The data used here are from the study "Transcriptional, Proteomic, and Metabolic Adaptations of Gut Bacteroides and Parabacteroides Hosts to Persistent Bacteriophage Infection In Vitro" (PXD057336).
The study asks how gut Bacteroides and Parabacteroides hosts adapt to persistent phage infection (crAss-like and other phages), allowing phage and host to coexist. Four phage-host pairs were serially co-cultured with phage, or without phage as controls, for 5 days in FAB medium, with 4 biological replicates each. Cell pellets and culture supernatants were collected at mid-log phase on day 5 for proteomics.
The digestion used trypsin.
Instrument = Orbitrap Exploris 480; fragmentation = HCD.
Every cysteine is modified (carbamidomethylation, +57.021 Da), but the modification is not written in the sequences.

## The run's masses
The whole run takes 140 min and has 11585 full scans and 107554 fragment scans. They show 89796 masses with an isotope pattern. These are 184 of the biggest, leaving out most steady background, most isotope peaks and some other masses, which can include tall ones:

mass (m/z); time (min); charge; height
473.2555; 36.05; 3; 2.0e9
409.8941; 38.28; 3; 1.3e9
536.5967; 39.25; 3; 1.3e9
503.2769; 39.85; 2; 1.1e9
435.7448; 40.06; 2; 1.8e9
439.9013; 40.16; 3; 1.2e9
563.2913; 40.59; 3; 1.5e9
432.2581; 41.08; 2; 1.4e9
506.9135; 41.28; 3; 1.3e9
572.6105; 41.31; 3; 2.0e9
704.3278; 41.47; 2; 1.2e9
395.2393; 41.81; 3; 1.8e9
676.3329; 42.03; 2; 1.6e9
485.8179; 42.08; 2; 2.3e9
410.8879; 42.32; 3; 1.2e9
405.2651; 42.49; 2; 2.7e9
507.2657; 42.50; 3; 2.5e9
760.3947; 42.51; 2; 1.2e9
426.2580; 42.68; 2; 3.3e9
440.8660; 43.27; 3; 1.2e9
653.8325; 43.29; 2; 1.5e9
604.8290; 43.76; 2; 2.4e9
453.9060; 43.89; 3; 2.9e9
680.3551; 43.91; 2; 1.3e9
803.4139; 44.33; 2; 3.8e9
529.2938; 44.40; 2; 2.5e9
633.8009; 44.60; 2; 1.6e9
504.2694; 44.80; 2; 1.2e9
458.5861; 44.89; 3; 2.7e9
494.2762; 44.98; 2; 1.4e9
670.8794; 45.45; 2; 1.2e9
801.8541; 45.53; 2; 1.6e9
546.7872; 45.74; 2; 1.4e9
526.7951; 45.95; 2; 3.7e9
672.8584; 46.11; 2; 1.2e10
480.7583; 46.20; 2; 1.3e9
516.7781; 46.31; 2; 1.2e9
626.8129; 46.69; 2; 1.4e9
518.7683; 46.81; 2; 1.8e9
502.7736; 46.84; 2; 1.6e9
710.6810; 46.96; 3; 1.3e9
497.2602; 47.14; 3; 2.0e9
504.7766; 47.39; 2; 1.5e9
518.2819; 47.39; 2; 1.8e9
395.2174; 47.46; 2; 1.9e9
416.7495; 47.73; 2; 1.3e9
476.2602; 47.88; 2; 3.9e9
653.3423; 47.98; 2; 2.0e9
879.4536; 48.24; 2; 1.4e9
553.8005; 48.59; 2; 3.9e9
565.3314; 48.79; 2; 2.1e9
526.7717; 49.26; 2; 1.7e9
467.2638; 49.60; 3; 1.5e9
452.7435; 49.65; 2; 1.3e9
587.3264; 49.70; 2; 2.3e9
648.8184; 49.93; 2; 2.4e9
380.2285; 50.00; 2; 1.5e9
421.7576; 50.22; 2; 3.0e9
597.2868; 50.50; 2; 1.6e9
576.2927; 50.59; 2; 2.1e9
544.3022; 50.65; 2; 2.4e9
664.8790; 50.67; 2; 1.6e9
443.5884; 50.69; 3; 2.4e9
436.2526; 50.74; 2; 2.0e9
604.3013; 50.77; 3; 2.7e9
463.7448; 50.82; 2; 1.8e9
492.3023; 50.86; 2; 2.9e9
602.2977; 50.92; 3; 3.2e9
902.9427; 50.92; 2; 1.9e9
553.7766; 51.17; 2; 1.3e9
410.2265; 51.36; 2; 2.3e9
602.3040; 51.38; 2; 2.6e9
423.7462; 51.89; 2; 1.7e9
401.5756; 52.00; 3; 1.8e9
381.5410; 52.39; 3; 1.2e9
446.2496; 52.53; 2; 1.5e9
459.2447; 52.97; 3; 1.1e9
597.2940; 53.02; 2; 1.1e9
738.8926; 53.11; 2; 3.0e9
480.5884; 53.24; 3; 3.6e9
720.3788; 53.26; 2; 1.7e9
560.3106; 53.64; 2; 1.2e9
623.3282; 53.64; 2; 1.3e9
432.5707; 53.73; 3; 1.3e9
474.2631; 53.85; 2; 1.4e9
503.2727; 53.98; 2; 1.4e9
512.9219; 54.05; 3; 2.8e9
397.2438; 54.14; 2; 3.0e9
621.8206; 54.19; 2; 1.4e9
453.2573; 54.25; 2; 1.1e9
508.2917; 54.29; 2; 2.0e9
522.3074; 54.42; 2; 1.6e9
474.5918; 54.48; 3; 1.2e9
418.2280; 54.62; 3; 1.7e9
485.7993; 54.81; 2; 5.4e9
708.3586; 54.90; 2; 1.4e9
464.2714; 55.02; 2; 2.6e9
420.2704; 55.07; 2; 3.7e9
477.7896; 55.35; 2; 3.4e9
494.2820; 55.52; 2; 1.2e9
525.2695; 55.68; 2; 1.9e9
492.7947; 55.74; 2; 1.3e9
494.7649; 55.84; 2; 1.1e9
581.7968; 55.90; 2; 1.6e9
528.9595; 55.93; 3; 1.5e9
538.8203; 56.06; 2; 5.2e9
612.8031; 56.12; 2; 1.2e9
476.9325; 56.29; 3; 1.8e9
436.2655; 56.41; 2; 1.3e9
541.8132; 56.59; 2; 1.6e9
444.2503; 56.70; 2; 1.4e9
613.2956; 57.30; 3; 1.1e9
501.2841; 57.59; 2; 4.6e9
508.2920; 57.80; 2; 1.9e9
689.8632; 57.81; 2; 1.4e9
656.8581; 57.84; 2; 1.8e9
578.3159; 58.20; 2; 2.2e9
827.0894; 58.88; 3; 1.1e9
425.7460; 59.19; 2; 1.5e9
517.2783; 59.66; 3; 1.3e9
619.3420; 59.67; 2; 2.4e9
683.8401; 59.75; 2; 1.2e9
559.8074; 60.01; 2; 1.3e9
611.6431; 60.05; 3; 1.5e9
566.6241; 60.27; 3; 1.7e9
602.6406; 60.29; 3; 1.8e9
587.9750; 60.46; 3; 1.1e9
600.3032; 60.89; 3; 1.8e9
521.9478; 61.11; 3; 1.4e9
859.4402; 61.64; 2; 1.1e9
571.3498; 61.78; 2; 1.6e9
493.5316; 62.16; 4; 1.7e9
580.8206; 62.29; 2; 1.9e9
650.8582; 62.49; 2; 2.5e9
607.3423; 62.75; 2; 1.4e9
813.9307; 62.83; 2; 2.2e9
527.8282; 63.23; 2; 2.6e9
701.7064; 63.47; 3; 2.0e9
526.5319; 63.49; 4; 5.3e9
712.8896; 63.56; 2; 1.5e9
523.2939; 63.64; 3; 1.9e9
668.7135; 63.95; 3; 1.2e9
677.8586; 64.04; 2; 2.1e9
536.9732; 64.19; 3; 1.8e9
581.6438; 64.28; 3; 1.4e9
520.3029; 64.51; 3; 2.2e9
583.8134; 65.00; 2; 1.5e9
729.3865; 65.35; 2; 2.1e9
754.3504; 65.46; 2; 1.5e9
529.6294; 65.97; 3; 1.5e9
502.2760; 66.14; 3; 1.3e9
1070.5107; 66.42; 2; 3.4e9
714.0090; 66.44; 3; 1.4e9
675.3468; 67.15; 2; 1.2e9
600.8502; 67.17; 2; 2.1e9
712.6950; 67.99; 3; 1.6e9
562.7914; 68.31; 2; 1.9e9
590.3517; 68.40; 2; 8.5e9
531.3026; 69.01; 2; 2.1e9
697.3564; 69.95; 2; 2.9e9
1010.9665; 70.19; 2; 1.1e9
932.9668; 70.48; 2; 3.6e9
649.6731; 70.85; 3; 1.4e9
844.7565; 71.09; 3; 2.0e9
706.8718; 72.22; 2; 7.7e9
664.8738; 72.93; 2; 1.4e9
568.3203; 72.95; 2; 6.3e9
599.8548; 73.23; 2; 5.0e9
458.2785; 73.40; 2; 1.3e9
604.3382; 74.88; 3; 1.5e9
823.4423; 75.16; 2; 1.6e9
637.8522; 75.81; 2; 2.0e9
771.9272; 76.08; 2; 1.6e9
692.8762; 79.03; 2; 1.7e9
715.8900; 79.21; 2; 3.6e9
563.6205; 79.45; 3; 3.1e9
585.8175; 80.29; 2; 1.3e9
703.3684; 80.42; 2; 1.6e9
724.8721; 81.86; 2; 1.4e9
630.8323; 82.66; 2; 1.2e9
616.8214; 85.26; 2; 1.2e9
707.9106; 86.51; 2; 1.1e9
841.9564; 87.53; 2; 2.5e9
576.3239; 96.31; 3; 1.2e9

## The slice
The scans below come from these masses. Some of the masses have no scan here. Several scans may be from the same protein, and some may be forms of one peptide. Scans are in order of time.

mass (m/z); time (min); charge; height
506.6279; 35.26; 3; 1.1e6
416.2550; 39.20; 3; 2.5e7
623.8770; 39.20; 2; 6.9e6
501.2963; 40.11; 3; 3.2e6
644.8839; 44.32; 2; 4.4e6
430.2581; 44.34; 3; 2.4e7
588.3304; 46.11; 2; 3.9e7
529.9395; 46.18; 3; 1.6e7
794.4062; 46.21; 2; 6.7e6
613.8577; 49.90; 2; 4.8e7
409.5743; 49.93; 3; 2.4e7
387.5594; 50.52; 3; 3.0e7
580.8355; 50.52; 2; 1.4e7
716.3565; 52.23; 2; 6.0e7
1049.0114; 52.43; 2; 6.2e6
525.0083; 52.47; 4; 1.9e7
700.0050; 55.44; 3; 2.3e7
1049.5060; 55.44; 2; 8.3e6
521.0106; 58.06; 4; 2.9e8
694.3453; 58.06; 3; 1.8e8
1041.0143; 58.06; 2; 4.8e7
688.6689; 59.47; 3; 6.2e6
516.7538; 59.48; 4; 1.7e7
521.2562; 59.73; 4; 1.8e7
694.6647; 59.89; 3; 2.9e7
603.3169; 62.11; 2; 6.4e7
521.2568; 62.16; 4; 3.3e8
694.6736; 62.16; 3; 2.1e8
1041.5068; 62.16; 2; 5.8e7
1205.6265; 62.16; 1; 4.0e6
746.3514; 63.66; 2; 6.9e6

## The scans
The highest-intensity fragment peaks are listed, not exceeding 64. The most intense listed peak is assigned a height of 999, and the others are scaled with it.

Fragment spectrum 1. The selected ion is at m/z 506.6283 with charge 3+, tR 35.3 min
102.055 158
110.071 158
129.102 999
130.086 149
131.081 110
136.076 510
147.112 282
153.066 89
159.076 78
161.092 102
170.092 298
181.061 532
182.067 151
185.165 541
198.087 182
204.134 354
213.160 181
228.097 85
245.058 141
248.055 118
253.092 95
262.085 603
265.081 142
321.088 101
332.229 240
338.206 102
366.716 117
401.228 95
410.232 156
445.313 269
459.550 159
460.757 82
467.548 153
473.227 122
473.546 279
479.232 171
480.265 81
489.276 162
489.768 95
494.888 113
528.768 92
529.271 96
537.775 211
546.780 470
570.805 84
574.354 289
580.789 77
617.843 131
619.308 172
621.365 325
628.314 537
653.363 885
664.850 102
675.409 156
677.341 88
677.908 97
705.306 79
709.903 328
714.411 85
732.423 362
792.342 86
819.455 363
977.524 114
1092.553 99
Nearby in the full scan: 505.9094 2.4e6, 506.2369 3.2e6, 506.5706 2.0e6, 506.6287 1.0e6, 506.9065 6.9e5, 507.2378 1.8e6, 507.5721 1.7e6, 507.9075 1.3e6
Leading candidate: VLAM[+15.9949]NESGKKVVVK (90%)
Protein: a variant or close relative of Small ribosomal subunit protein uS19 (rpsS, Q8A480, Bacteroides thetaiotaomicron)
Peaks accounted for:
102.055: imm. E
129.102: y1-18
130.086: y1-17
147.112: y1
185.165: a2
213.160: b2
529.271: b10-17(2+)
617.843: y11(2+)
621.365: y12-64(2+)
653.363: y12(2+)
677.908: y13-64(2+)
709.903: y13(2+)
Likely co-fragmented peptide: NM[+15.9949]YNGTSGTELKGK/3 at m/z 505.91, with y2 204.134, b2 262.085, y3 332.229, y4 445.313, y5 574.354, y7 732.423, y8 819.455, y10 977.524

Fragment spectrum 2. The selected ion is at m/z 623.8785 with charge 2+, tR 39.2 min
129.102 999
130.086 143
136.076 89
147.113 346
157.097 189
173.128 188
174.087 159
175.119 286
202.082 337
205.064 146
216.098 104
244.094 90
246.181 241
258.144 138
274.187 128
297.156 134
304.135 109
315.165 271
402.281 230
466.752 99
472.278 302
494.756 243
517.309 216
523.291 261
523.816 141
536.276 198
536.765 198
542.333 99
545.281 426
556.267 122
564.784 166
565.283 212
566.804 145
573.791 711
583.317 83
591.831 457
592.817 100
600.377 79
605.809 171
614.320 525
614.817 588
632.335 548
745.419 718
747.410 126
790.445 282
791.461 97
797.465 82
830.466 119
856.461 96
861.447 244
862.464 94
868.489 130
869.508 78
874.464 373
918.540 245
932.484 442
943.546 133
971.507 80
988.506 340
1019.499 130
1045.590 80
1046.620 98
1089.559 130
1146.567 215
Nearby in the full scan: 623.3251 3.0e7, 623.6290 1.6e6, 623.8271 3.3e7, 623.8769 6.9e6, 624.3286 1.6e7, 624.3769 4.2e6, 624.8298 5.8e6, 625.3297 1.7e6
Leading candidate: SLKKGPYINVK (90%)
Protein: Small ribosomal subunit protein uS19 (rpsS, Q8A480, Bacteroides thetaiotaomicron)
Peaks accounted for:
129.102: y1-18
130.086: y1-17
136.076: imm. Y
147.113: y1
173.128: a2
246.181: y2
523.816: y9(2+)
790.445: y7
918.540: y8
Likely co-fragmented peptide: NSLANM[+15.9949]KPEVK/2 at m/z 623.83, with b2 202.082, b3 315.165, y4 472.278, y6 747.410, y7 861.447, y8 932.484

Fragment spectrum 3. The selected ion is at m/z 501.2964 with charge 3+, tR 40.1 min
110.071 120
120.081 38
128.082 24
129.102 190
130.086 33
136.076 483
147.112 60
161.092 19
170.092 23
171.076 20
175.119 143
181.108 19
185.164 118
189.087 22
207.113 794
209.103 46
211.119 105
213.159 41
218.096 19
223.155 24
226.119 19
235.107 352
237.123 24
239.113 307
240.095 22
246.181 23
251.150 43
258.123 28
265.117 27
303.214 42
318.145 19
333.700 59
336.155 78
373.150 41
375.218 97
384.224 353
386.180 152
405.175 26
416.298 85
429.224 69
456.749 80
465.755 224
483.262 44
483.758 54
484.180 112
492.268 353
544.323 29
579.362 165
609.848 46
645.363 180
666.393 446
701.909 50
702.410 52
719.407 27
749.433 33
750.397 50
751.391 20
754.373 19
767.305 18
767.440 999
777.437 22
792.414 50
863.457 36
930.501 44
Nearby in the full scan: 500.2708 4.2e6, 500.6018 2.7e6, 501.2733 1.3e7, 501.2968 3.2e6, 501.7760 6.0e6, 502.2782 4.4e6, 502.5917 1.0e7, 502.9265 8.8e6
Compared with scan 1, this peptide measures about 16.00 Da lighter. The peaks in common include scan 1's b2 and y1. Moved by the same mass, divided by the ion's charge: that scan's y11(2+) to 609.848, y12(2+) to 645.363, y13(2+) to 701.909.
Leading candidate: VLAMNESGKKVVVK (90%)
Protein: a variant or close relative of Small ribosomal subunit protein uS19 (rpsS, Q8A480, Bacteroides thetaiotaomicron)
Peaks accounted for:
129.102: y1-18
130.086: y1-17
147.112: y1
185.164: a2
213.159: b2
246.181: y2
544.323: y10(2+)
609.848: y11(2+)
645.363: y12(2+)
701.909: y13(2+)
702.410: y13(2+) 13C
Likely co-fragmented peptide: AYTSYLKR/2 at m/z 501.27, with y1 175.119, b2 235.107, y2 303.214, b3 336.155, y3 416.298, y4 579.362, y5 666.393, y6 767.440, y7 930.501

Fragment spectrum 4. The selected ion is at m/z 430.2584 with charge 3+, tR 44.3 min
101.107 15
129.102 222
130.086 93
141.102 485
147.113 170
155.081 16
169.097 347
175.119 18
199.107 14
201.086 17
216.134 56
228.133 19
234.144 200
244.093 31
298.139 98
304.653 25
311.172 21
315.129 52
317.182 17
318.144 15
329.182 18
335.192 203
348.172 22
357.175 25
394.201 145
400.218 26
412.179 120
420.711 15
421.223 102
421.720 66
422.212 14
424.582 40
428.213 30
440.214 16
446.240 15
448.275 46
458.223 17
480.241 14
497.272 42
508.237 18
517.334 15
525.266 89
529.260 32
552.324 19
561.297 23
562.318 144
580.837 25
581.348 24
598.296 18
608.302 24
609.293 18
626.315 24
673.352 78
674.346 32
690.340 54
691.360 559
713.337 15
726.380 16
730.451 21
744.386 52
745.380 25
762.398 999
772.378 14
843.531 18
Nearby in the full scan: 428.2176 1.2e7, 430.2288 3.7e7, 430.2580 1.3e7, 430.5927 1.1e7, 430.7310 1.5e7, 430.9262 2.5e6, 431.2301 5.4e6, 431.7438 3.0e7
Leading candidate: KGPYINVKLEK (90%)
Protein: Small ribosomal subunit protein uS19 (rpsS, Q8A480, Bacteroides thetaiotaomicron)
Peaks accounted for:
101.107: a1
129.102: y1-18
130.086: y1-17
147.113: y1
169.097: b2-17
424.582: precursor-17(3+)
446.240: b4
517.334: y4
552.324: y9(2+)
580.837: y10(2+)
730.451: y6
843.531: y7

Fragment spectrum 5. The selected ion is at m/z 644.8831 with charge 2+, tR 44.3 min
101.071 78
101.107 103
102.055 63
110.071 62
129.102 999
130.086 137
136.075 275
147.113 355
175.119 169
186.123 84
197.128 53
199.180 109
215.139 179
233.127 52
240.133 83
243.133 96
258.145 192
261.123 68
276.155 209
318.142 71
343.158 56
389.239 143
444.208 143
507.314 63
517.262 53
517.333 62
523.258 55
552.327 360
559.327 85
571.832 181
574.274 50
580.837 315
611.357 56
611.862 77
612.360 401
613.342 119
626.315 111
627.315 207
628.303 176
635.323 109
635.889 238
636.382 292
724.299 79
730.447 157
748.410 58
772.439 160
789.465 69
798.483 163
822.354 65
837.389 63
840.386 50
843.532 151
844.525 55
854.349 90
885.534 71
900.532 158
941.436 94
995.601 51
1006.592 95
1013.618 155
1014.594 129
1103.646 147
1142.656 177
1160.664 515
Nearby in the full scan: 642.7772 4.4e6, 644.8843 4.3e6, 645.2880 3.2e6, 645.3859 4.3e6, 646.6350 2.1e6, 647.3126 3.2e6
The same neutral mass as scan 4, at another charge and at about the same time. Shared peaks include scan 4's y1, y4, y6, y7, y9(2+) and y10(2+).
Leading candidate: KGPYINVKLEK (99%)
Protein: Small ribosomal subunit protein uS19 (rpsS, Q8A480, Bacteroides thetaiotaomicron)
Peaks accounted for:
101.107: a1
102.055: imm. E
129.102: y1-18
130.086: y1-17
136.075: imm. Y
147.113: y1
186.123: b2
215.139: internal LE-28
233.127: internal PY-28
243.133: internal LE
258.145: y2-18
261.123: internal PY
276.155: y2
389.239: y3
507.314: b9(2+)
517.333: y4
552.327: y9(2+)
559.327: b5
571.832: b10(2+)
580.837: y10(2+)
635.889: precursor-18(2+)
636.382: precursor-17(2+)
730.447: y6
772.439: b7
843.532: y7
900.532: b8
995.601: b9-18
1006.592: y8
1013.618: b9
1103.646: y9
1142.656: b10
1160.664: y10

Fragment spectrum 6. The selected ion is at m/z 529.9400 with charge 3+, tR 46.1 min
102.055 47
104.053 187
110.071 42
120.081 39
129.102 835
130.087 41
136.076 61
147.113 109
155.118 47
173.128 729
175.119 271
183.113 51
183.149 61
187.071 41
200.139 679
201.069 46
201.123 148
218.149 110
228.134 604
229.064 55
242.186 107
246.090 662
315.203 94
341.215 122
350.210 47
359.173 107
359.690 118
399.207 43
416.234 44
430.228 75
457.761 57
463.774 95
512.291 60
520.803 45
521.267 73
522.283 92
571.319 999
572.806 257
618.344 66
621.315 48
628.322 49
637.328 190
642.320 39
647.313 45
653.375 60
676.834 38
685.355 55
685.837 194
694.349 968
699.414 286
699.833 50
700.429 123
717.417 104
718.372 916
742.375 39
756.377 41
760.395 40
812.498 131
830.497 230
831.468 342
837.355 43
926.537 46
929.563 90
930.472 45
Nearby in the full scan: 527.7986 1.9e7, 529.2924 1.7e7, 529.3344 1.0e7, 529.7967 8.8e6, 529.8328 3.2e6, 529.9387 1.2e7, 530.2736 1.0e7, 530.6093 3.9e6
Leading candidate: SLNETEEQLAAARR (90%)
Protein: LemA family protein (HMPREF2531_00391, A0A139LUI5, Bacteroides intestinalis)
Peaks accounted for:
102.055: imm. E
173.128: a2
175.119: y1
183.113: b2-18
201.123: b2
457.761: y8(2+)
522.283: y9(2+)
572.806: y10(2+)
628.322: y11-18(2+)
637.328: y11(2+)
685.837: y12-17(2+)
694.349: y12(2+)
742.375: y13-17(2+)
Likely co-fragmented peptide: MNIKPLADR/2 at m/z 529.29, with b2 246.090, b3 359.173, y5 571.319, y6 699.414, y7 812.498, y8 926.537

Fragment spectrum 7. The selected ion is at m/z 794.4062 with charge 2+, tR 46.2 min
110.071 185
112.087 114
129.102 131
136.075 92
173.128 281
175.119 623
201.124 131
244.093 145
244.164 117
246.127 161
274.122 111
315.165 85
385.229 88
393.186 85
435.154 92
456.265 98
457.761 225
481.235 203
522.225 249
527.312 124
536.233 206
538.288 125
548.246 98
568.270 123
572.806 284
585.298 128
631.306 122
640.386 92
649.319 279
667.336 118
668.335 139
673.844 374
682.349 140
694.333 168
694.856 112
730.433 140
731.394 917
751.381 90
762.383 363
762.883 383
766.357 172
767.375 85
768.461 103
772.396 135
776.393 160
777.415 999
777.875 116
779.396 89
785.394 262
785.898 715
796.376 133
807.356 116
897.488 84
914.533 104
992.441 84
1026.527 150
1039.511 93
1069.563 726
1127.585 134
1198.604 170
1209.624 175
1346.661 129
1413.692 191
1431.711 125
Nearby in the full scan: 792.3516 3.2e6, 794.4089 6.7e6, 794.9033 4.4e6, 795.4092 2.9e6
The same neutral mass as scan 6, in a different charge state and at about the same time. Shared peaks include scan 6's b2, y1, y8(2+) and y10(2+).
Leading candidate: SLNETEEQLAAARR (90%)
Protein: LemA family protein (HMPREF2531_00391, A0A139LUI5, Bacteroides intestinalis)
Peaks accounted for:
112.087: imm. R-17
173.128: a2
175.119: y1
201.124: b2
315.165: b3
385.229: y3-17
456.265: y4-17
457.761: y8(2+)
572.806: y10(2+)
640.386: y6-17
785.394: precursor-18(2+)
785.898: precursor-17(2+)
897.488: y8-17
1026.527: y9-17
1127.585: y10-17
1413.692: b13

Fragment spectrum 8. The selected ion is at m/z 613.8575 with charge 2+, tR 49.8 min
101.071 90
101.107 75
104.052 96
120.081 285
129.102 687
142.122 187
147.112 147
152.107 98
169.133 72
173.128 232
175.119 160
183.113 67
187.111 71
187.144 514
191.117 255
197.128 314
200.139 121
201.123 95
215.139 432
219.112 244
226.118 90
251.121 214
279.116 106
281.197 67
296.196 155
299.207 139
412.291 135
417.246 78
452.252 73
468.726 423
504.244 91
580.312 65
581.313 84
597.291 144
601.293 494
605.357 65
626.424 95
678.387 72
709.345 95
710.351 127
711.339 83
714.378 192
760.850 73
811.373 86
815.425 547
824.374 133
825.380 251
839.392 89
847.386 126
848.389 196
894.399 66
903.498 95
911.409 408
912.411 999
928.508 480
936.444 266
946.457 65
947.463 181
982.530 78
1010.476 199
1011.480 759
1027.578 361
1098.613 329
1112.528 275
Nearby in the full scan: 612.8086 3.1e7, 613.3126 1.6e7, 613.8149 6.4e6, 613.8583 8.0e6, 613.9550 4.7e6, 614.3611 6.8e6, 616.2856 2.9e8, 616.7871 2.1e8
Leading candidate: KAVLTIPEAER (99%)
Protein: LemA family protein (HMPREF2531_00391, A0A139LUI5, Bacteroides intestinalis)
Peaks accounted for:
101.107: a1
175.119: y1
183.113: b2-17
200.139: b2
281.197: b3-18
299.207: b3
412.291: b4
504.244: y4
601.293: y5
626.424: b6
714.378: y6
815.425: y7
928.508: y8
1027.578: y9
1098.613: y10

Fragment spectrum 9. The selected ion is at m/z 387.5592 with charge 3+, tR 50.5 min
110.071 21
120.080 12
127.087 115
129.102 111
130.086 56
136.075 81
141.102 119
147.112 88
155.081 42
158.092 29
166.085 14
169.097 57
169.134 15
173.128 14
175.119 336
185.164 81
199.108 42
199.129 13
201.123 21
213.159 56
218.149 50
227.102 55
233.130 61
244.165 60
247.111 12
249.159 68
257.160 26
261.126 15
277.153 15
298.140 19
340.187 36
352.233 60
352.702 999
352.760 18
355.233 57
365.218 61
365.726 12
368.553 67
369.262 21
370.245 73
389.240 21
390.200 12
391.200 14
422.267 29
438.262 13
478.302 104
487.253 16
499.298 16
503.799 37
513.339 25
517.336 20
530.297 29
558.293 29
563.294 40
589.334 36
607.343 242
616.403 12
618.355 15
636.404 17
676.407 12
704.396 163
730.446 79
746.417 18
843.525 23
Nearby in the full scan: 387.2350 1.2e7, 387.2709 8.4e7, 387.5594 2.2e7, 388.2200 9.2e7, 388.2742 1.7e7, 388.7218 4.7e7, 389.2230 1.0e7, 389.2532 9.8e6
Relative to scan 5, the neutral mass is about 128.10 Da lighter. The peaks in common include scan 5's y1, y3, y4, y6 and y7.
Leading candidate: GPYINVKLEK (90%)
Protein: Small ribosomal subunit protein uS19 (rpsS, Q8A480, Bacteroides thetaiotaomicron)
Peaks accounted for:
127.087: a2
129.102: y1-18
130.086: y1-17
136.075: imm. Y
147.112: y1
155.081: b2
365.726: y6(2+)
368.553: y9(3+)
389.240: y3
422.267: y7(2+)
503.799: y8(2+)
517.336: y4
616.403: y5
730.446: y6
843.525: y7
Likely co-fragmented peptide: APELFAK/2 at m/z 388.22, with b2 169.097, y2 218.149, b3 298.140, y3 365.218, y4 478.302, b5 558.293, y5 607.343, y6 704.396

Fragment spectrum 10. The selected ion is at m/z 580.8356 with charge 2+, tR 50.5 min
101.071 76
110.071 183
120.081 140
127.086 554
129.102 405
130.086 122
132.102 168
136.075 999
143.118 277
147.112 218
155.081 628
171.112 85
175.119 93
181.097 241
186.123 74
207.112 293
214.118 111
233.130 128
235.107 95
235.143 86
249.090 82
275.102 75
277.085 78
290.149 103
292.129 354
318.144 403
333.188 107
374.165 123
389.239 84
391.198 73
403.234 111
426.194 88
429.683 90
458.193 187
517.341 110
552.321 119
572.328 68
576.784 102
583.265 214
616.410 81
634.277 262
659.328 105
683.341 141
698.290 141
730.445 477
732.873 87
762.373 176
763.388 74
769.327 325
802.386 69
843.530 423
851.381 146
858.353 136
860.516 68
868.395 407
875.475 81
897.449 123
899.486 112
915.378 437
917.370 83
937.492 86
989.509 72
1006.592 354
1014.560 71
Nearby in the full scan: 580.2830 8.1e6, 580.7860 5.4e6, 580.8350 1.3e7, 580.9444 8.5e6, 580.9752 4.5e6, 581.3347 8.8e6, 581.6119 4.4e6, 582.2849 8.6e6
The same neutral mass as scan 9, in a different charge state and at about the same time. Recurring here: that scan's b2, y1, y3, y6 and y7.
Leading candidate: GPYINVKLEK (99%)
Protein: Small ribosomal subunit protein uS19 (rpsS, Q8A480, Bacteroides thetaiotaomicron)
Peaks accounted for:
127.086: a2
129.102: y1-18
130.086: y1-17
136.075: imm. Y
147.112: y1
155.081: b2
290.149: a3
318.144: b3
389.239: y3
391.198: internal YIN
552.321: y9(2+)
572.328: precursor-17(2+)
730.445: y6
843.530: y7
1006.592: y8
1014.560: b9

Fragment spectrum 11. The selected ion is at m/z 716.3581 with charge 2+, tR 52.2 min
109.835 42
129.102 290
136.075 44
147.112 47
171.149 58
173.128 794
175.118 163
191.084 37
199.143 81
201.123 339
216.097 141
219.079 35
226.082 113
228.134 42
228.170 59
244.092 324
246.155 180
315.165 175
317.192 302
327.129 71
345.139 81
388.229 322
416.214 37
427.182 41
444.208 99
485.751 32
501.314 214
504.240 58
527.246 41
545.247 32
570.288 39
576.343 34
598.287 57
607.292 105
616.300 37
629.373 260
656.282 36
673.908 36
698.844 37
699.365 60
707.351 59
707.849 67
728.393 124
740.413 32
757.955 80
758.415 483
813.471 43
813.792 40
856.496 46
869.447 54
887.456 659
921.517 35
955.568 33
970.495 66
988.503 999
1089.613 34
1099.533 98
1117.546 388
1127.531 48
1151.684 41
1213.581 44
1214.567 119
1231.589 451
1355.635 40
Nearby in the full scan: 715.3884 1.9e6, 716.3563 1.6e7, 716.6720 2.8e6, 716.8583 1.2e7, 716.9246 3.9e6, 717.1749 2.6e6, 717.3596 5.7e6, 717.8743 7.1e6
Compared with scan 7, this peptide measures about 156.10 Da lighter. Recurring here: that scan's b2, b3 and y1.
Leading candidate: SLNETEEQLAAAR (99%)
Protein: LemA family protein (HMPREF2531_00391, A0A139LUI5, Bacteroides intestinalis)
Peaks accounted for:
173.128: a2
175.118: y1
201.123: b2
216.097: internal NE-28
226.082: internal NE-18
228.134: internal LN
244.092: internal NE
246.155: y2
315.165: b3
317.192: y3
327.129: internal NET-18
345.139: internal NET
388.229: y4
416.214: a4
427.182: b4-17
444.208: b4
485.751: y9-18(2+)
501.314: y5
527.246: b5-18
607.292: y11-18(2+)
616.300: y11(2+)
629.373: y6
656.282: b6-18
707.351: precursor-18(2+)
707.849: precursor-17(2+)
758.415: y7
869.447: y8-18
887.456: y8
970.495: y9-18
988.503: y9
1099.533: y10-18
1117.546: y10
1213.581: y11-18
1214.567: y11-17
1231.589: y11

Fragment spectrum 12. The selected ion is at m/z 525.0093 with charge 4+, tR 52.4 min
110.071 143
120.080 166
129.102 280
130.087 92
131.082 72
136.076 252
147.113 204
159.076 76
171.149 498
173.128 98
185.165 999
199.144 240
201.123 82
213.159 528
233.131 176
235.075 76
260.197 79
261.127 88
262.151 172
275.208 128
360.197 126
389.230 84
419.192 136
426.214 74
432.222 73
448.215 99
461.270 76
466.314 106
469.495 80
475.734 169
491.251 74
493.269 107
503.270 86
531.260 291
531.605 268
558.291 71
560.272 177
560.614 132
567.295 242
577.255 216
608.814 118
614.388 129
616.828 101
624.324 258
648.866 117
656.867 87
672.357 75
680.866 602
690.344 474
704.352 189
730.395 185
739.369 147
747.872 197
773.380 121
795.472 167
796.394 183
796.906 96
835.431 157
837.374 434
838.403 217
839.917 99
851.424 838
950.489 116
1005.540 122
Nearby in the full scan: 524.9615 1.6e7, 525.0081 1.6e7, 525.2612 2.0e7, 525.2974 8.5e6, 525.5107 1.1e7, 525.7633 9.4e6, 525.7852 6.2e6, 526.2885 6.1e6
Leading candidate: ASM[+15.9949]ISPDFVGHTVAVHNGNK (90%)
Protein: Small ribosomal subunit protein uS19 (rpsS, Q8A480, Bacteroides thetaiotaomicron)
Peaks accounted for:
110.071: imm. H
120.080: imm. F
129.102: y1-18
130.087: y1-17
131.082: y2(2+)
147.113: y1
159.076: b2
419.192: b4
432.222: y4
531.260: y15(3+)
558.291: y11-18(2+)
560.272: y16(3+)
567.295: y11(2+)
616.828: y12(2+)
739.369: y14-17(2+)
747.872: y14(2+)
796.394: y15(2+)
839.917: y16(2+)
Likely co-fragmented peptide: IVINQGLGM[+15.9949]AVADKK/3 at m/z 524.96, with b2 213.159, y2 275.208, y4 461.270, b8 795.472, y8 835.431, y10 1005.540

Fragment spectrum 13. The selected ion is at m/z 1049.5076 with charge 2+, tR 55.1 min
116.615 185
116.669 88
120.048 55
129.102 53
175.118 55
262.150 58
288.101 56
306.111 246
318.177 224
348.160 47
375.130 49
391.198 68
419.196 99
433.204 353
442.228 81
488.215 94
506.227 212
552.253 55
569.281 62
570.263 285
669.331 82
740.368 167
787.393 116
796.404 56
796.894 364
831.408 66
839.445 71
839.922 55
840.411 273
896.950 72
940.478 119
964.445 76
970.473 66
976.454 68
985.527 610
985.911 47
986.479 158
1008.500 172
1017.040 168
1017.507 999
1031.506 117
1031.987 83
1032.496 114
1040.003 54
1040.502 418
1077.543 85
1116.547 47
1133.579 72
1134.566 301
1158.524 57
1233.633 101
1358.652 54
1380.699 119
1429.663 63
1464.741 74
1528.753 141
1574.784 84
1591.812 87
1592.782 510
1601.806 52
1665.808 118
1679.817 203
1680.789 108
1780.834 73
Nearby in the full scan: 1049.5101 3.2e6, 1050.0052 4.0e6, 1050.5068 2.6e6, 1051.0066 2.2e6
Relative to scan 12, the neutral mass is about 0.99 Da heavier. The peaks in common include scan 12's b4. Moved by the same mass, divided by the ion's charge: that scan's y4 to 433.204, y15(2+) to 796.894, y16(2+) to 840.411.
Leading candidate: ASM[+15.9949]ISPDFVGHTVAVHN[+0.9840]GNK (99%)
Protein: Small ribosomal subunit protein uS19 (rpsS, Q8A480, Bacteroides thetaiotaomicron)
Peaks accounted for:
129.102: y1-18
288.101: b3-18
306.111: b3
318.177: y3
348.160: internal SM[+15.9949]I
391.198: a4
419.196: b4
433.204: y4
442.228: b5-64
488.215: b5-18
506.227: b5
570.263: y5
669.331: y6
740.368: y7
796.894: y15(2+)
831.408: y16-18(2+)
839.445: y8
840.411: y16(2+)
896.950: y17(2+)
940.478: y9
964.445: b9
970.473: y18(2+)
976.454: b19(2+)
1017.507: precursor-64(2+)
1040.502: precursor-18(2+)
1077.543: y10
1116.547: y11-18
1134.566: y11
1158.524: b11
1233.633: y12
1358.652: b13
1380.699: y13
1464.741: b15-64
1528.753: b15
1574.784: y15-18
1592.782: y15
1601.806: b16-64
1665.808: b16
1679.817: y16
1780.834: b17

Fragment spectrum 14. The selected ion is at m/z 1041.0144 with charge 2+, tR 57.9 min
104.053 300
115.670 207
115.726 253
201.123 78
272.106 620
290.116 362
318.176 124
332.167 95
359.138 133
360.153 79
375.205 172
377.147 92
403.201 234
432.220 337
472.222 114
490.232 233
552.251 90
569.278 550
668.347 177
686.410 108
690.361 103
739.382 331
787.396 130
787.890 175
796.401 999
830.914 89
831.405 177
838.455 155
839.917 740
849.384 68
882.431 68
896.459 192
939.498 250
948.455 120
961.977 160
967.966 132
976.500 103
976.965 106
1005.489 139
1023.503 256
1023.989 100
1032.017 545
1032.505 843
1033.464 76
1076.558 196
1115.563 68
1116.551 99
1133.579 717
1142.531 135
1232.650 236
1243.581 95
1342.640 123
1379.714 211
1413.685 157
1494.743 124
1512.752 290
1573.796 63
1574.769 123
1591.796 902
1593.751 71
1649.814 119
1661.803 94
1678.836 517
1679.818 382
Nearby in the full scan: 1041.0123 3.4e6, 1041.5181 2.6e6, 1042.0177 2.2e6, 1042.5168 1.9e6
Against scan 12, the neutral mass is about 15.99 Da lighter. Shared peaks include that scan's y4, y15(2+) and y16(2+). Moved by the same mass: that scan's b4 to 403.201.
Leading candidate: ASMISPDFVGHTVAVHNGNK (99%)
Protein: Small ribosomal subunit protein uS19 (rpsS, Q8A480, Bacteroides thetaiotaomicron)
Peaks accounted for:
104.053: imm. M
201.123: internal IS
272.106: b3-18
290.116: b3
318.176: y3
360.153: internal PDF
375.205: a4
403.201: b4
432.220: y4
472.222: b5-18
490.232: b5
552.251: y5-17
569.278: y5
668.347: y6
690.361: y13(2+)
739.382: y7
787.396: y15-18(2+)
787.890: y15-17(2+)
796.401: y15(2+)
830.914: y16-18(2+)
831.405: y16-17(2+)
838.455: y8
839.917: y16(2+)
849.384: b8
882.431: b17(2+)
896.459: y17(2+)
939.498: y9
948.455: b9
961.977: y18(2+)
967.966: b19(2+)
1032.017: precursor-18(2+)
1032.505: precursor-17(2+)
1076.558: y10
1115.563: y11-18
1116.551: y11-17
1133.579: y11
1142.531: b11
1232.650: y12
1243.581: b12
1342.640: b13
1379.714: y13
1413.685: b14
1494.743: y14
1512.752: b15
1573.796: y15-18
1574.769: y15-17
1591.796: y15
1649.814: b16
1661.803: y16-17
1678.836: y16

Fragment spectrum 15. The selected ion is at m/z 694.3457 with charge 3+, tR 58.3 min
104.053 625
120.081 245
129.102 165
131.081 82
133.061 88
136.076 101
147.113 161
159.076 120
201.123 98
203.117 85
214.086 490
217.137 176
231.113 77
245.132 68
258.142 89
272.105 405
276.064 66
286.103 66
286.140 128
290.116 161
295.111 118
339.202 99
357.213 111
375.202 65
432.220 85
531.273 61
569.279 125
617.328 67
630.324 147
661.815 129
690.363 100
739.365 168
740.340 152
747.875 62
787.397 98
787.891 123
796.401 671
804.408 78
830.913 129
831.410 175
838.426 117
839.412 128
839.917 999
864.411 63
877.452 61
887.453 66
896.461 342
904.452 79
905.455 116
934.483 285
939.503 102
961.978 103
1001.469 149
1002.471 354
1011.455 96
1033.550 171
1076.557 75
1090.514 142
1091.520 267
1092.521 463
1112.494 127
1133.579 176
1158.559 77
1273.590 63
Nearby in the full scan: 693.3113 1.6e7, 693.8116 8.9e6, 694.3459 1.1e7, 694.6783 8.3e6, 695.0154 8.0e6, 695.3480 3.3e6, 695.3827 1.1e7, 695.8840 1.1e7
Same neutral mass as scan 14, at another charge and at about the same time. Recurring here: scan 14's y9, y10, y11, y13(2+), y15(2+), y16(2+), y17(2+) and y18(2+).
Leading candidate: ASMISPDFVGHTVAVHNGNK (99%)
Protein: Small ribosomal subunit protein uS19 (rpsS, Q8A480, Bacteroides thetaiotaomicron)
Peaks accounted for:
104.053: imm. M
120.081: imm. F
129.102: y1-18
131.081: y2(2+)
147.113: y1
159.076: b2
201.123: internal IS
217.137: internal MI-28
245.132: internal MI
272.105: b3-18
290.116: b3
432.220: y4
569.279: y5
690.363: y13(2+)
739.365: y14-17(2+)
747.875: y14(2+)
787.397: y15-18(2+)
787.891: y15-17(2+)
796.401: y15(2+)
830.913: y16-18(2+)
831.410: y16-17(2+)
839.917: y16(2+)
887.453: y17-18(2+)
896.461: y17(2+)
939.503: y9
961.978: y18(2+)
1076.557: y10
1133.579: y11

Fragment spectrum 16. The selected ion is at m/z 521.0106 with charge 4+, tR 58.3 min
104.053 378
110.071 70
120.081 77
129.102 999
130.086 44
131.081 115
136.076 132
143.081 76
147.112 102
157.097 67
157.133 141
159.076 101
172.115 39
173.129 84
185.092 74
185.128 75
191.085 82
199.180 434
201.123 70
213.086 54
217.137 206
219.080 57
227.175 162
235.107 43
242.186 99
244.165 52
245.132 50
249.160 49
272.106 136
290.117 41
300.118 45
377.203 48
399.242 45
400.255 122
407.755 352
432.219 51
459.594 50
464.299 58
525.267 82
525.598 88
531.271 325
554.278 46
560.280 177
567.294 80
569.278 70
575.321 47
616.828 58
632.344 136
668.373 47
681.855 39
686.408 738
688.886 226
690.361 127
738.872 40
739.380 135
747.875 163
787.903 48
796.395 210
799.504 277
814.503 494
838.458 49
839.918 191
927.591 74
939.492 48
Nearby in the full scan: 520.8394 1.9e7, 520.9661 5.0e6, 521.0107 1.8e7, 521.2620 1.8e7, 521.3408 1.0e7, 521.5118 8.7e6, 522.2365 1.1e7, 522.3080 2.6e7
The same neutral mass as scan 14, at another charge and at about the same time. Recurring here: scan 14's y4, y5, y7, y8, y9, y13(2+), y15(2+) and y16(2+).
Leading candidate: ASMISPDFVGHTVAVHNGNK (99%)
Protein: Small ribosomal subunit protein uS19 (rpsS, Q8A480, Bacteroides thetaiotaomicron)
Peaks accounted for:
104.053: imm. M
110.071: imm. H
120.081: imm. F
129.102: y1-18
130.086: y1-17
131.081: y2(2+)
147.112: y1
159.076: b2
272.106: b3-18
290.117: b3
300.118: internal SPD
432.219: y4
531.271: y15(3+)
560.280: y16(3+)
567.294: y11(2+)
569.278: y5
616.828: y12(2+)
690.361: y13(2+)
738.872: y14-18(2+)
739.380: y7
747.875: y14(2+)
796.395: y15(2+)
838.458: y8
839.918: y16(2+)
939.492: y9

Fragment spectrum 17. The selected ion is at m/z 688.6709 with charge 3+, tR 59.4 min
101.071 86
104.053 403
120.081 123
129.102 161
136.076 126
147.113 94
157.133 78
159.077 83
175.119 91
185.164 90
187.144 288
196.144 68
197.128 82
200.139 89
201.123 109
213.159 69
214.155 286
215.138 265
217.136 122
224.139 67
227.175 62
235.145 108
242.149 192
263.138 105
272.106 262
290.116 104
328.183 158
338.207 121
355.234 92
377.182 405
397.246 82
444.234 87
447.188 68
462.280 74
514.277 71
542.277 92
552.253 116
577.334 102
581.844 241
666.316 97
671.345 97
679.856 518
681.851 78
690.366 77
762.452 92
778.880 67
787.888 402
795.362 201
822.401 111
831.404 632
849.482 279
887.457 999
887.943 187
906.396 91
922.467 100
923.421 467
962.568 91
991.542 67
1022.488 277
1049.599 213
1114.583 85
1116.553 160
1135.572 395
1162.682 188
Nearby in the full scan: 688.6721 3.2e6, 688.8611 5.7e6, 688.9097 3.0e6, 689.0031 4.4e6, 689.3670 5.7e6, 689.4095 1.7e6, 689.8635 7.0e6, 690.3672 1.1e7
Leading candidate: ASMISPDFVGHTVAVHN[-17.0265]GNK (20%) or ASMISPDFVGHTVAVHNGN[-17.0265]K (20%)
Protein: Small ribosomal subunit protein uS19 (rpsS, Q8A480, Bacteroides thetaiotaomicron), if the peptide is right
Fragments explained for the first candidate:
104.053: imm. M
120.081: imm. F
129.102: y1-18
147.113: y1
159.077: b2
272.106: b3-18
290.116: b3
447.188: internal SPDF
552.253: y5
681.851: y13(2+)
778.880: y15-18(2+)
787.888: y15(2+)
822.401: y16-18(2+)
831.404: y16(2+)
887.943: y17(2+)
922.467: y9
1116.553: y11

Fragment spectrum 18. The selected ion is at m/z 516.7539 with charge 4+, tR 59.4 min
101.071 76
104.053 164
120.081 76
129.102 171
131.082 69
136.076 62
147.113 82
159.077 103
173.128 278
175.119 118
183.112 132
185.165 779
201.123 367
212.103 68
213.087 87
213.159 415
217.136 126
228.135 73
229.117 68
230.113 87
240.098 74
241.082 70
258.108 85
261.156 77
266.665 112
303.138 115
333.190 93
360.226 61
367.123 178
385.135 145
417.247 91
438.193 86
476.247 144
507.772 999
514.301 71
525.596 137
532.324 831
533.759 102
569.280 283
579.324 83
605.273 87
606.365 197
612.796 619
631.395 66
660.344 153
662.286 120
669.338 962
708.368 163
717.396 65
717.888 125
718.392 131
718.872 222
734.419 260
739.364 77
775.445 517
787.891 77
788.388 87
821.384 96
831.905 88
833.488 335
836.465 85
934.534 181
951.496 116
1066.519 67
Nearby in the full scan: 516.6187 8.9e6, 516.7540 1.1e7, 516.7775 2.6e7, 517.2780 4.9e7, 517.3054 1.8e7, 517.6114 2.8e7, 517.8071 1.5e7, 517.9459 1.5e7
Leading candidate: unidentified

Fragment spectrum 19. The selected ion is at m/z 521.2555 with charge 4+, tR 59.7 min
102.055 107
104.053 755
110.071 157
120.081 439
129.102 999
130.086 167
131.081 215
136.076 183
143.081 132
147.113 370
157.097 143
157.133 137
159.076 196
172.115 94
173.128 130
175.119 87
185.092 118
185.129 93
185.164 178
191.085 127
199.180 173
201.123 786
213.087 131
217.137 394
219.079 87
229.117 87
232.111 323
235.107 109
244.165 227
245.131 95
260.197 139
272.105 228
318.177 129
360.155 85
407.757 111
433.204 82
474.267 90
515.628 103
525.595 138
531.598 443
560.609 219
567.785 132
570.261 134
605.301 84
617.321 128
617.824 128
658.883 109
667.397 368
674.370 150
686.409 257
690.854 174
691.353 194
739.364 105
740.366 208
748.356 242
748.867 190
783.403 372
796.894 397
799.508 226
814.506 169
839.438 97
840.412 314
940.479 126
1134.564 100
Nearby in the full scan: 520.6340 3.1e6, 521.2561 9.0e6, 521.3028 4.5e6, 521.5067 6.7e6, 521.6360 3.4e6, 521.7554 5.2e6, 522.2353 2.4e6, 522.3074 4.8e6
Compared with scan 15, this peptide measures about 0.98 Da heavier. Recurring here: that scan's b2, y1 and y2(2+). Shifted by that mass, divided by the ion's charge: that scan's y4 to 433.204, y5 to 570.261, y9 to 940.479, y11 to 1134.564, y13(2+) to 690.854.
Leading candidate: ASMISPDFVGHTVAVHN[+0.9840]GNK (95%)
Protein: Small ribosomal subunit protein uS19 (rpsS, Q8A480, Bacteroides thetaiotaomicron)
Peaks accounted for:
104.053: imm. M
110.071: imm. H
120.081: imm. F
129.102: y1-18
130.086: y1-17
131.081: y2(2+)
147.113: y1
157.097: internal VG
159.076: b2
173.128: internal IS-28
185.092: internal SP
191.085: internal SM-28
201.123: internal IS
213.087: internal PD
217.137: internal MI-28
219.079: internal SM
245.131: internal MI
272.105: b3-18
318.177: y3
360.155: internal PDF
433.204: y4
531.598: y15(3+)
560.609: y16(3+)
567.785: y11(2+)
570.261: y5
617.321: y12(2+)
617.824: y12(2+) 13C
690.854: y13(2+)
691.353: y13(2+) 13C
739.364: y14-18(2+)
740.366: y7
796.894: y15(2+)
839.438: y8
840.412: y16(2+)
940.479: y9
1134.564: y11

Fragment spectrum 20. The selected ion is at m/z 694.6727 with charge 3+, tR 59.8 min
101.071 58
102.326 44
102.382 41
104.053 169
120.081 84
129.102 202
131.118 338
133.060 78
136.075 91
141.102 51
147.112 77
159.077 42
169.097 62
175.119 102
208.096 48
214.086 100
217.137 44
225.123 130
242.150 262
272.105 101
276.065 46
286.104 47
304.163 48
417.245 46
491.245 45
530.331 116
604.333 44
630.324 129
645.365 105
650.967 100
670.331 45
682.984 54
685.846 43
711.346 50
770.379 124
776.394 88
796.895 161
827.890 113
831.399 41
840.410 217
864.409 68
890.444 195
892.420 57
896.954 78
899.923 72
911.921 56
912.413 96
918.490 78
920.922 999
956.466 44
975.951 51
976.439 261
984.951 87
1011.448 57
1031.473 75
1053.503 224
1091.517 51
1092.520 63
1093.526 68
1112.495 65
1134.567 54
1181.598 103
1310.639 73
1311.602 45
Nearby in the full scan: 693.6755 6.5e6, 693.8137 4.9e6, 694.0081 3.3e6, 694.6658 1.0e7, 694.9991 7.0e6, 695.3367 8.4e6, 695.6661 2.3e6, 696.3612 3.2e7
The same neutral mass as scan 19, at another charge and at about the same time. The peaks in common include scan 19's b2, y1, y11, y15(2+) and y16(2+).
Leading candidate: ASMISPDFVGHTVAVHN[+0.9840]GNK (65%) or ASMISPDFVGHTVAVHNGN[+0.9840]K (10%)
Protein: Small ribosomal subunit protein uS19 (rpsS, Q8A480, Bacteroides thetaiotaomicron), if the peptide is right
Fragments explained for the first candidate:
104.053: imm. M
120.081: imm. F
129.102: y1-18
147.112: y1
159.077: b2
272.105: b3-18
796.895: y15(2+)
831.399: y16-18(2+)
840.410: y16(2+)
896.954: y17(2+)
1134.567: y11

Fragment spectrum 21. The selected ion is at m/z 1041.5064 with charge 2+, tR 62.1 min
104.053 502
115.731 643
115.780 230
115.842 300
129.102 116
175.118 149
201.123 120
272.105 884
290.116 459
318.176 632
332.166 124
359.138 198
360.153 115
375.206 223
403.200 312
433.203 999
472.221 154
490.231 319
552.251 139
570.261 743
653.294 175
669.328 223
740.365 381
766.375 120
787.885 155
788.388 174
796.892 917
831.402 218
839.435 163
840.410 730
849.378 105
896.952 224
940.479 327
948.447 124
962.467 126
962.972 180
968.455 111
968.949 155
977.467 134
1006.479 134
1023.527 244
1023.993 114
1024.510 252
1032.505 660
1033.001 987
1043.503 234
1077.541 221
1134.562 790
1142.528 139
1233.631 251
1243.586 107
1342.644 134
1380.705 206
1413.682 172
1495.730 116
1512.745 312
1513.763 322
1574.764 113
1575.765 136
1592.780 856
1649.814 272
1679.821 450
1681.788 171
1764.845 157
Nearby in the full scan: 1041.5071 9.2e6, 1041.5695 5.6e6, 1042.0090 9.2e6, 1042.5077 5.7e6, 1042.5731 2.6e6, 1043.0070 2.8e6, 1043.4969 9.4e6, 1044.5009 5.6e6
The same neutral mass as scan 19, in a different charge state, but 2 min later. Recurring here: that scan's y4, y5, y7, y8, y9, y11, y15(2+) and y16(2+).
Leading candidate: ASMISPDFVGHTVAVHN[+0.9840]GNK (99%)
Protein: Small ribosomal subunit protein uS19 (rpsS, Q8A480, Bacteroides thetaiotaomicron)
Peaks accounted for:
104.053: imm. M
129.102: y1-18
201.123: internal IS
272.105: b3-18
290.116: b3
318.176: y3
332.166: internal SMI
360.153: internal PDF
375.206: a4
403.200: b4
433.203: y4
472.221: b5-18
490.231: b5
570.261: y5
669.328: y6
740.365: y7
787.885: y15-18(2+)
788.388: y15-18(2+) 13C
796.892: y15(2+)
831.402: y16-18(2+)
839.435: y8
840.410: y16(2+)
849.378: b8
896.952: y17(2+)
940.479: y9
948.447: b9
962.467: y18(2+)
962.972: y18(2+) 13C
968.455: b19(2+)
968.949: b19(2+) 13C
1032.505: precursor-18(2+)
1033.001: precursor-17(2+)
1077.541: y10
1134.562: y11
1142.528: b11
1233.631: y12
1243.586: b12
1342.644: b13
1380.705: y13
1413.682: b14
1495.730: y14
1512.745: b15
1574.764: y15-18
1575.765: y15-17
1592.780: y15
1649.814: b16
1679.821: y16
1764.845: b17

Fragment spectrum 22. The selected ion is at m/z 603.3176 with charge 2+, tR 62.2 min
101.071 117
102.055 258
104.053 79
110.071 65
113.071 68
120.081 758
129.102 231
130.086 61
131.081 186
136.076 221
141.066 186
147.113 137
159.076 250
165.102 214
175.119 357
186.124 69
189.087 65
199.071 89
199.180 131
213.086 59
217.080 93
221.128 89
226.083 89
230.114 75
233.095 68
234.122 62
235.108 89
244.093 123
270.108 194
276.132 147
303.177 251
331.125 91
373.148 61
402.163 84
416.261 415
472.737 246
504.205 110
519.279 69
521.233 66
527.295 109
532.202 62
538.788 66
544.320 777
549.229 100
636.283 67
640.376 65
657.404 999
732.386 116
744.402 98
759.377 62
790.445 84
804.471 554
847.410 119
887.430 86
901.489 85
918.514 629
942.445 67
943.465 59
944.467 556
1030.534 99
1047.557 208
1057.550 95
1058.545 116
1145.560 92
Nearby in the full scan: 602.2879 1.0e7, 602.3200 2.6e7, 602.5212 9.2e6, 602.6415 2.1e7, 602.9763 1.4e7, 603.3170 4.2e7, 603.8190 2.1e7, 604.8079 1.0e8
Leading candidate: ASENFLQLQR (99%)
Protein: LemA family protein (HMPREF2531_00391, A0A139LUI5, Bacteroides intestinalis)
Peaks accounted for:
101.071: imm. Q
102.055: imm. E
120.081: imm. F
131.081: a2
141.066: b2-18
159.076: b2
175.119: y1
189.087: internal SE-28
199.071: internal SE-18
217.080: internal SE
226.083: internal EN-18
244.093: internal EN
270.108: b3-18
303.177: y2
331.125: internal SEN
402.163: b4
416.261: y3
521.233: a5
527.295: y4-17
532.202: b5-17
544.320: y4
549.229: b5
640.376: y5-17
657.404: y5
804.471: y6
901.489: y7-17
918.514: y7
1030.534: y8-17
1047.557: y8
Likely co-fragmented peptide: FQQTMILPDNVDKEK/3 at m/z 602.64, with y1 147.113, b2 276.132, y4 519.279, b5 636.283, y6 732.386, y7 847.410, y8 944.467, y9 1057.550

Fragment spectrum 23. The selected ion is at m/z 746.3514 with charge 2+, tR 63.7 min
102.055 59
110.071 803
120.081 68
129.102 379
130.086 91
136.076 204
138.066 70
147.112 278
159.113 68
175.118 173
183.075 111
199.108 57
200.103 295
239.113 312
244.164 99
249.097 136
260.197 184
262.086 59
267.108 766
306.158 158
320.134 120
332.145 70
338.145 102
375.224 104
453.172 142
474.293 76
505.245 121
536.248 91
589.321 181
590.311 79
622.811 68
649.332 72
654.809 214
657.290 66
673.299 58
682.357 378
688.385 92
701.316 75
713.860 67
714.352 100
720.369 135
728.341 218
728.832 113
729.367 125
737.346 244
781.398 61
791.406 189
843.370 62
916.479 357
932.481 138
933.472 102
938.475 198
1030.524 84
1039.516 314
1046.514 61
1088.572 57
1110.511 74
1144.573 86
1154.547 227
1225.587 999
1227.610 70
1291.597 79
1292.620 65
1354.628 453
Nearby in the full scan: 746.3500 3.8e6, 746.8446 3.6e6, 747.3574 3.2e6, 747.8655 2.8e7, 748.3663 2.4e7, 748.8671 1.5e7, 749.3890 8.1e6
Leading candidate: HEADTFAAITEMR (99%)
Protein: LemA family protein (HMPREF2531_00391, A0A139LUI5, Bacteroides intestinalis)
Peaks accounted for:
102.055: imm. E
110.071: imm. H
120.081: imm. F
175.118: y1
239.113: a2
249.097: b2-18
267.108: b2
306.158: y2
320.134: b3-18
338.145: b3
453.172: b4
536.248: y4
649.332: y5
720.369: y6
737.346: precursor-18(2+)
791.406: y7
938.475: y8
1039.516: y9
1154.547: y10
1225.587: y11
1354.628: y12
Likely co-fragmented peptide: AQM[+15.9949]NNPMVDVDLK/2 at m/z 745.85, with y1 147.112, b2 200.103, y2 260.197, y3 375.224, y4 474.293, y5 589.321, y6 688.385, y8 916.479, y9 1030.524, y11 1291.597

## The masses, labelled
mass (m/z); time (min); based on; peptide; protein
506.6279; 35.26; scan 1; VLAM[+15.9949]NESGKKVVVK; a variant or close relative of rpsS
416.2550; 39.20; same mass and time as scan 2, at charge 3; SLKKGPYINVK; rpsS
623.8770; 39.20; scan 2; SLKKGPYINVK; rpsS
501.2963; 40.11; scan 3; VLAMNESGKKVVVK; a variant or close relative of rpsS
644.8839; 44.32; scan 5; KGPYINVKLEK; rpsS
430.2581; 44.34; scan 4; KGPYINVKLEK; rpsS
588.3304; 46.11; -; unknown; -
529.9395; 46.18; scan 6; SLNETEEQLAAARR; LemA family protein (A0A139LUI5)
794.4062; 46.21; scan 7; SLNETEEQLAAARR; LemA family protein (A0A139LUI5)
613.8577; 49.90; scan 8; KAVLTIPEAER; LemA family protein (A0A139LUI5)
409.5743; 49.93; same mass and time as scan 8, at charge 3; KAVLTIPEAER; LemA family protein (A0A139LUI5)
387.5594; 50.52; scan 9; GPYINVKLEK; rpsS
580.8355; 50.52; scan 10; GPYINVKLEK; rpsS
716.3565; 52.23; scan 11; SLNETEEQLAAAR; LemA family protein (A0A139LUI5)
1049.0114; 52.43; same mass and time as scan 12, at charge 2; ASM[+15.9949]ISPDFVGHTVAVHNGNK; rpsS
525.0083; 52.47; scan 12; ASM[+15.9949]ISPDFVGHTVAVHNGNK; rpsS
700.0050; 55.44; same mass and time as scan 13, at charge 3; ASM[+15.9949]ISPDFVGHTVAVHN[+0.9840]GNK; rpsS
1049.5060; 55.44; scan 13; ASM[+15.9949]ISPDFVGHTVAVHN[+0.9840]GNK; rpsS
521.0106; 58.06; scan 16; ASMISPDFVGHTVAVHNGNK; rpsS
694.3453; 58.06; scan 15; ASMISPDFVGHTVAVHNGNK; rpsS
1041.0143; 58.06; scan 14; ASMISPDFVGHTVAVHNGNK; rpsS
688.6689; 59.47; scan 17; ASMISPDFVGHTVAVHN[-17.0265]GNK (only a guess); rpsS, if the peptide is right
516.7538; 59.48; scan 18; unknown; -
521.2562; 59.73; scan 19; ASMISPDFVGHTVAVHN[+0.9840]GNK; rpsS
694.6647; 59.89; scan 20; ASMISPDFVGHTVAVHN[+0.9840]GNK (uncertain); rpsS, if the peptide is right
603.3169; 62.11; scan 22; ASENFLQLQR; LemA family protein (A0A139LUI5)
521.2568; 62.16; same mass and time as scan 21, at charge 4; ASMISPDFVGHTVAVHN[+0.9840]GNK; rpsS
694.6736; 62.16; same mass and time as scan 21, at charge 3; ASMISPDFVGHTVAVHN[+0.9840]GNK; rpsS
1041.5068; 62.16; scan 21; ASMISPDFVGHTVAVHN[+0.9840]GNK; rpsS
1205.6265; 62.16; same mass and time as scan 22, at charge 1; ASENFLQLQR; LemA family protein (A0A139LUI5)
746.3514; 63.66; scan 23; HEADTFAAITEMR; LemA family protein (A0A139LUI5)

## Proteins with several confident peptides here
- Scans 1, 2, 3, 4, 5, 9, 10, 12, 13, 14, 15, 16, 19 and 21: 5 peptides of Small ribosomal subunit protein uS19 (rpsS, Q8A480, Bacteroides thetaiotaomicron) or of its close relatives. Scans 17 and 20 may belong here too.
- Scans 6, 7, 8, 11, 22 and 23: 5 peptides of LemA family protein (HMPREF2531_00391, A0A139LUI5, Bacteroides intestinalis). These scans cover residues 59-71, 109-132 and 162-172 of its 183 residues.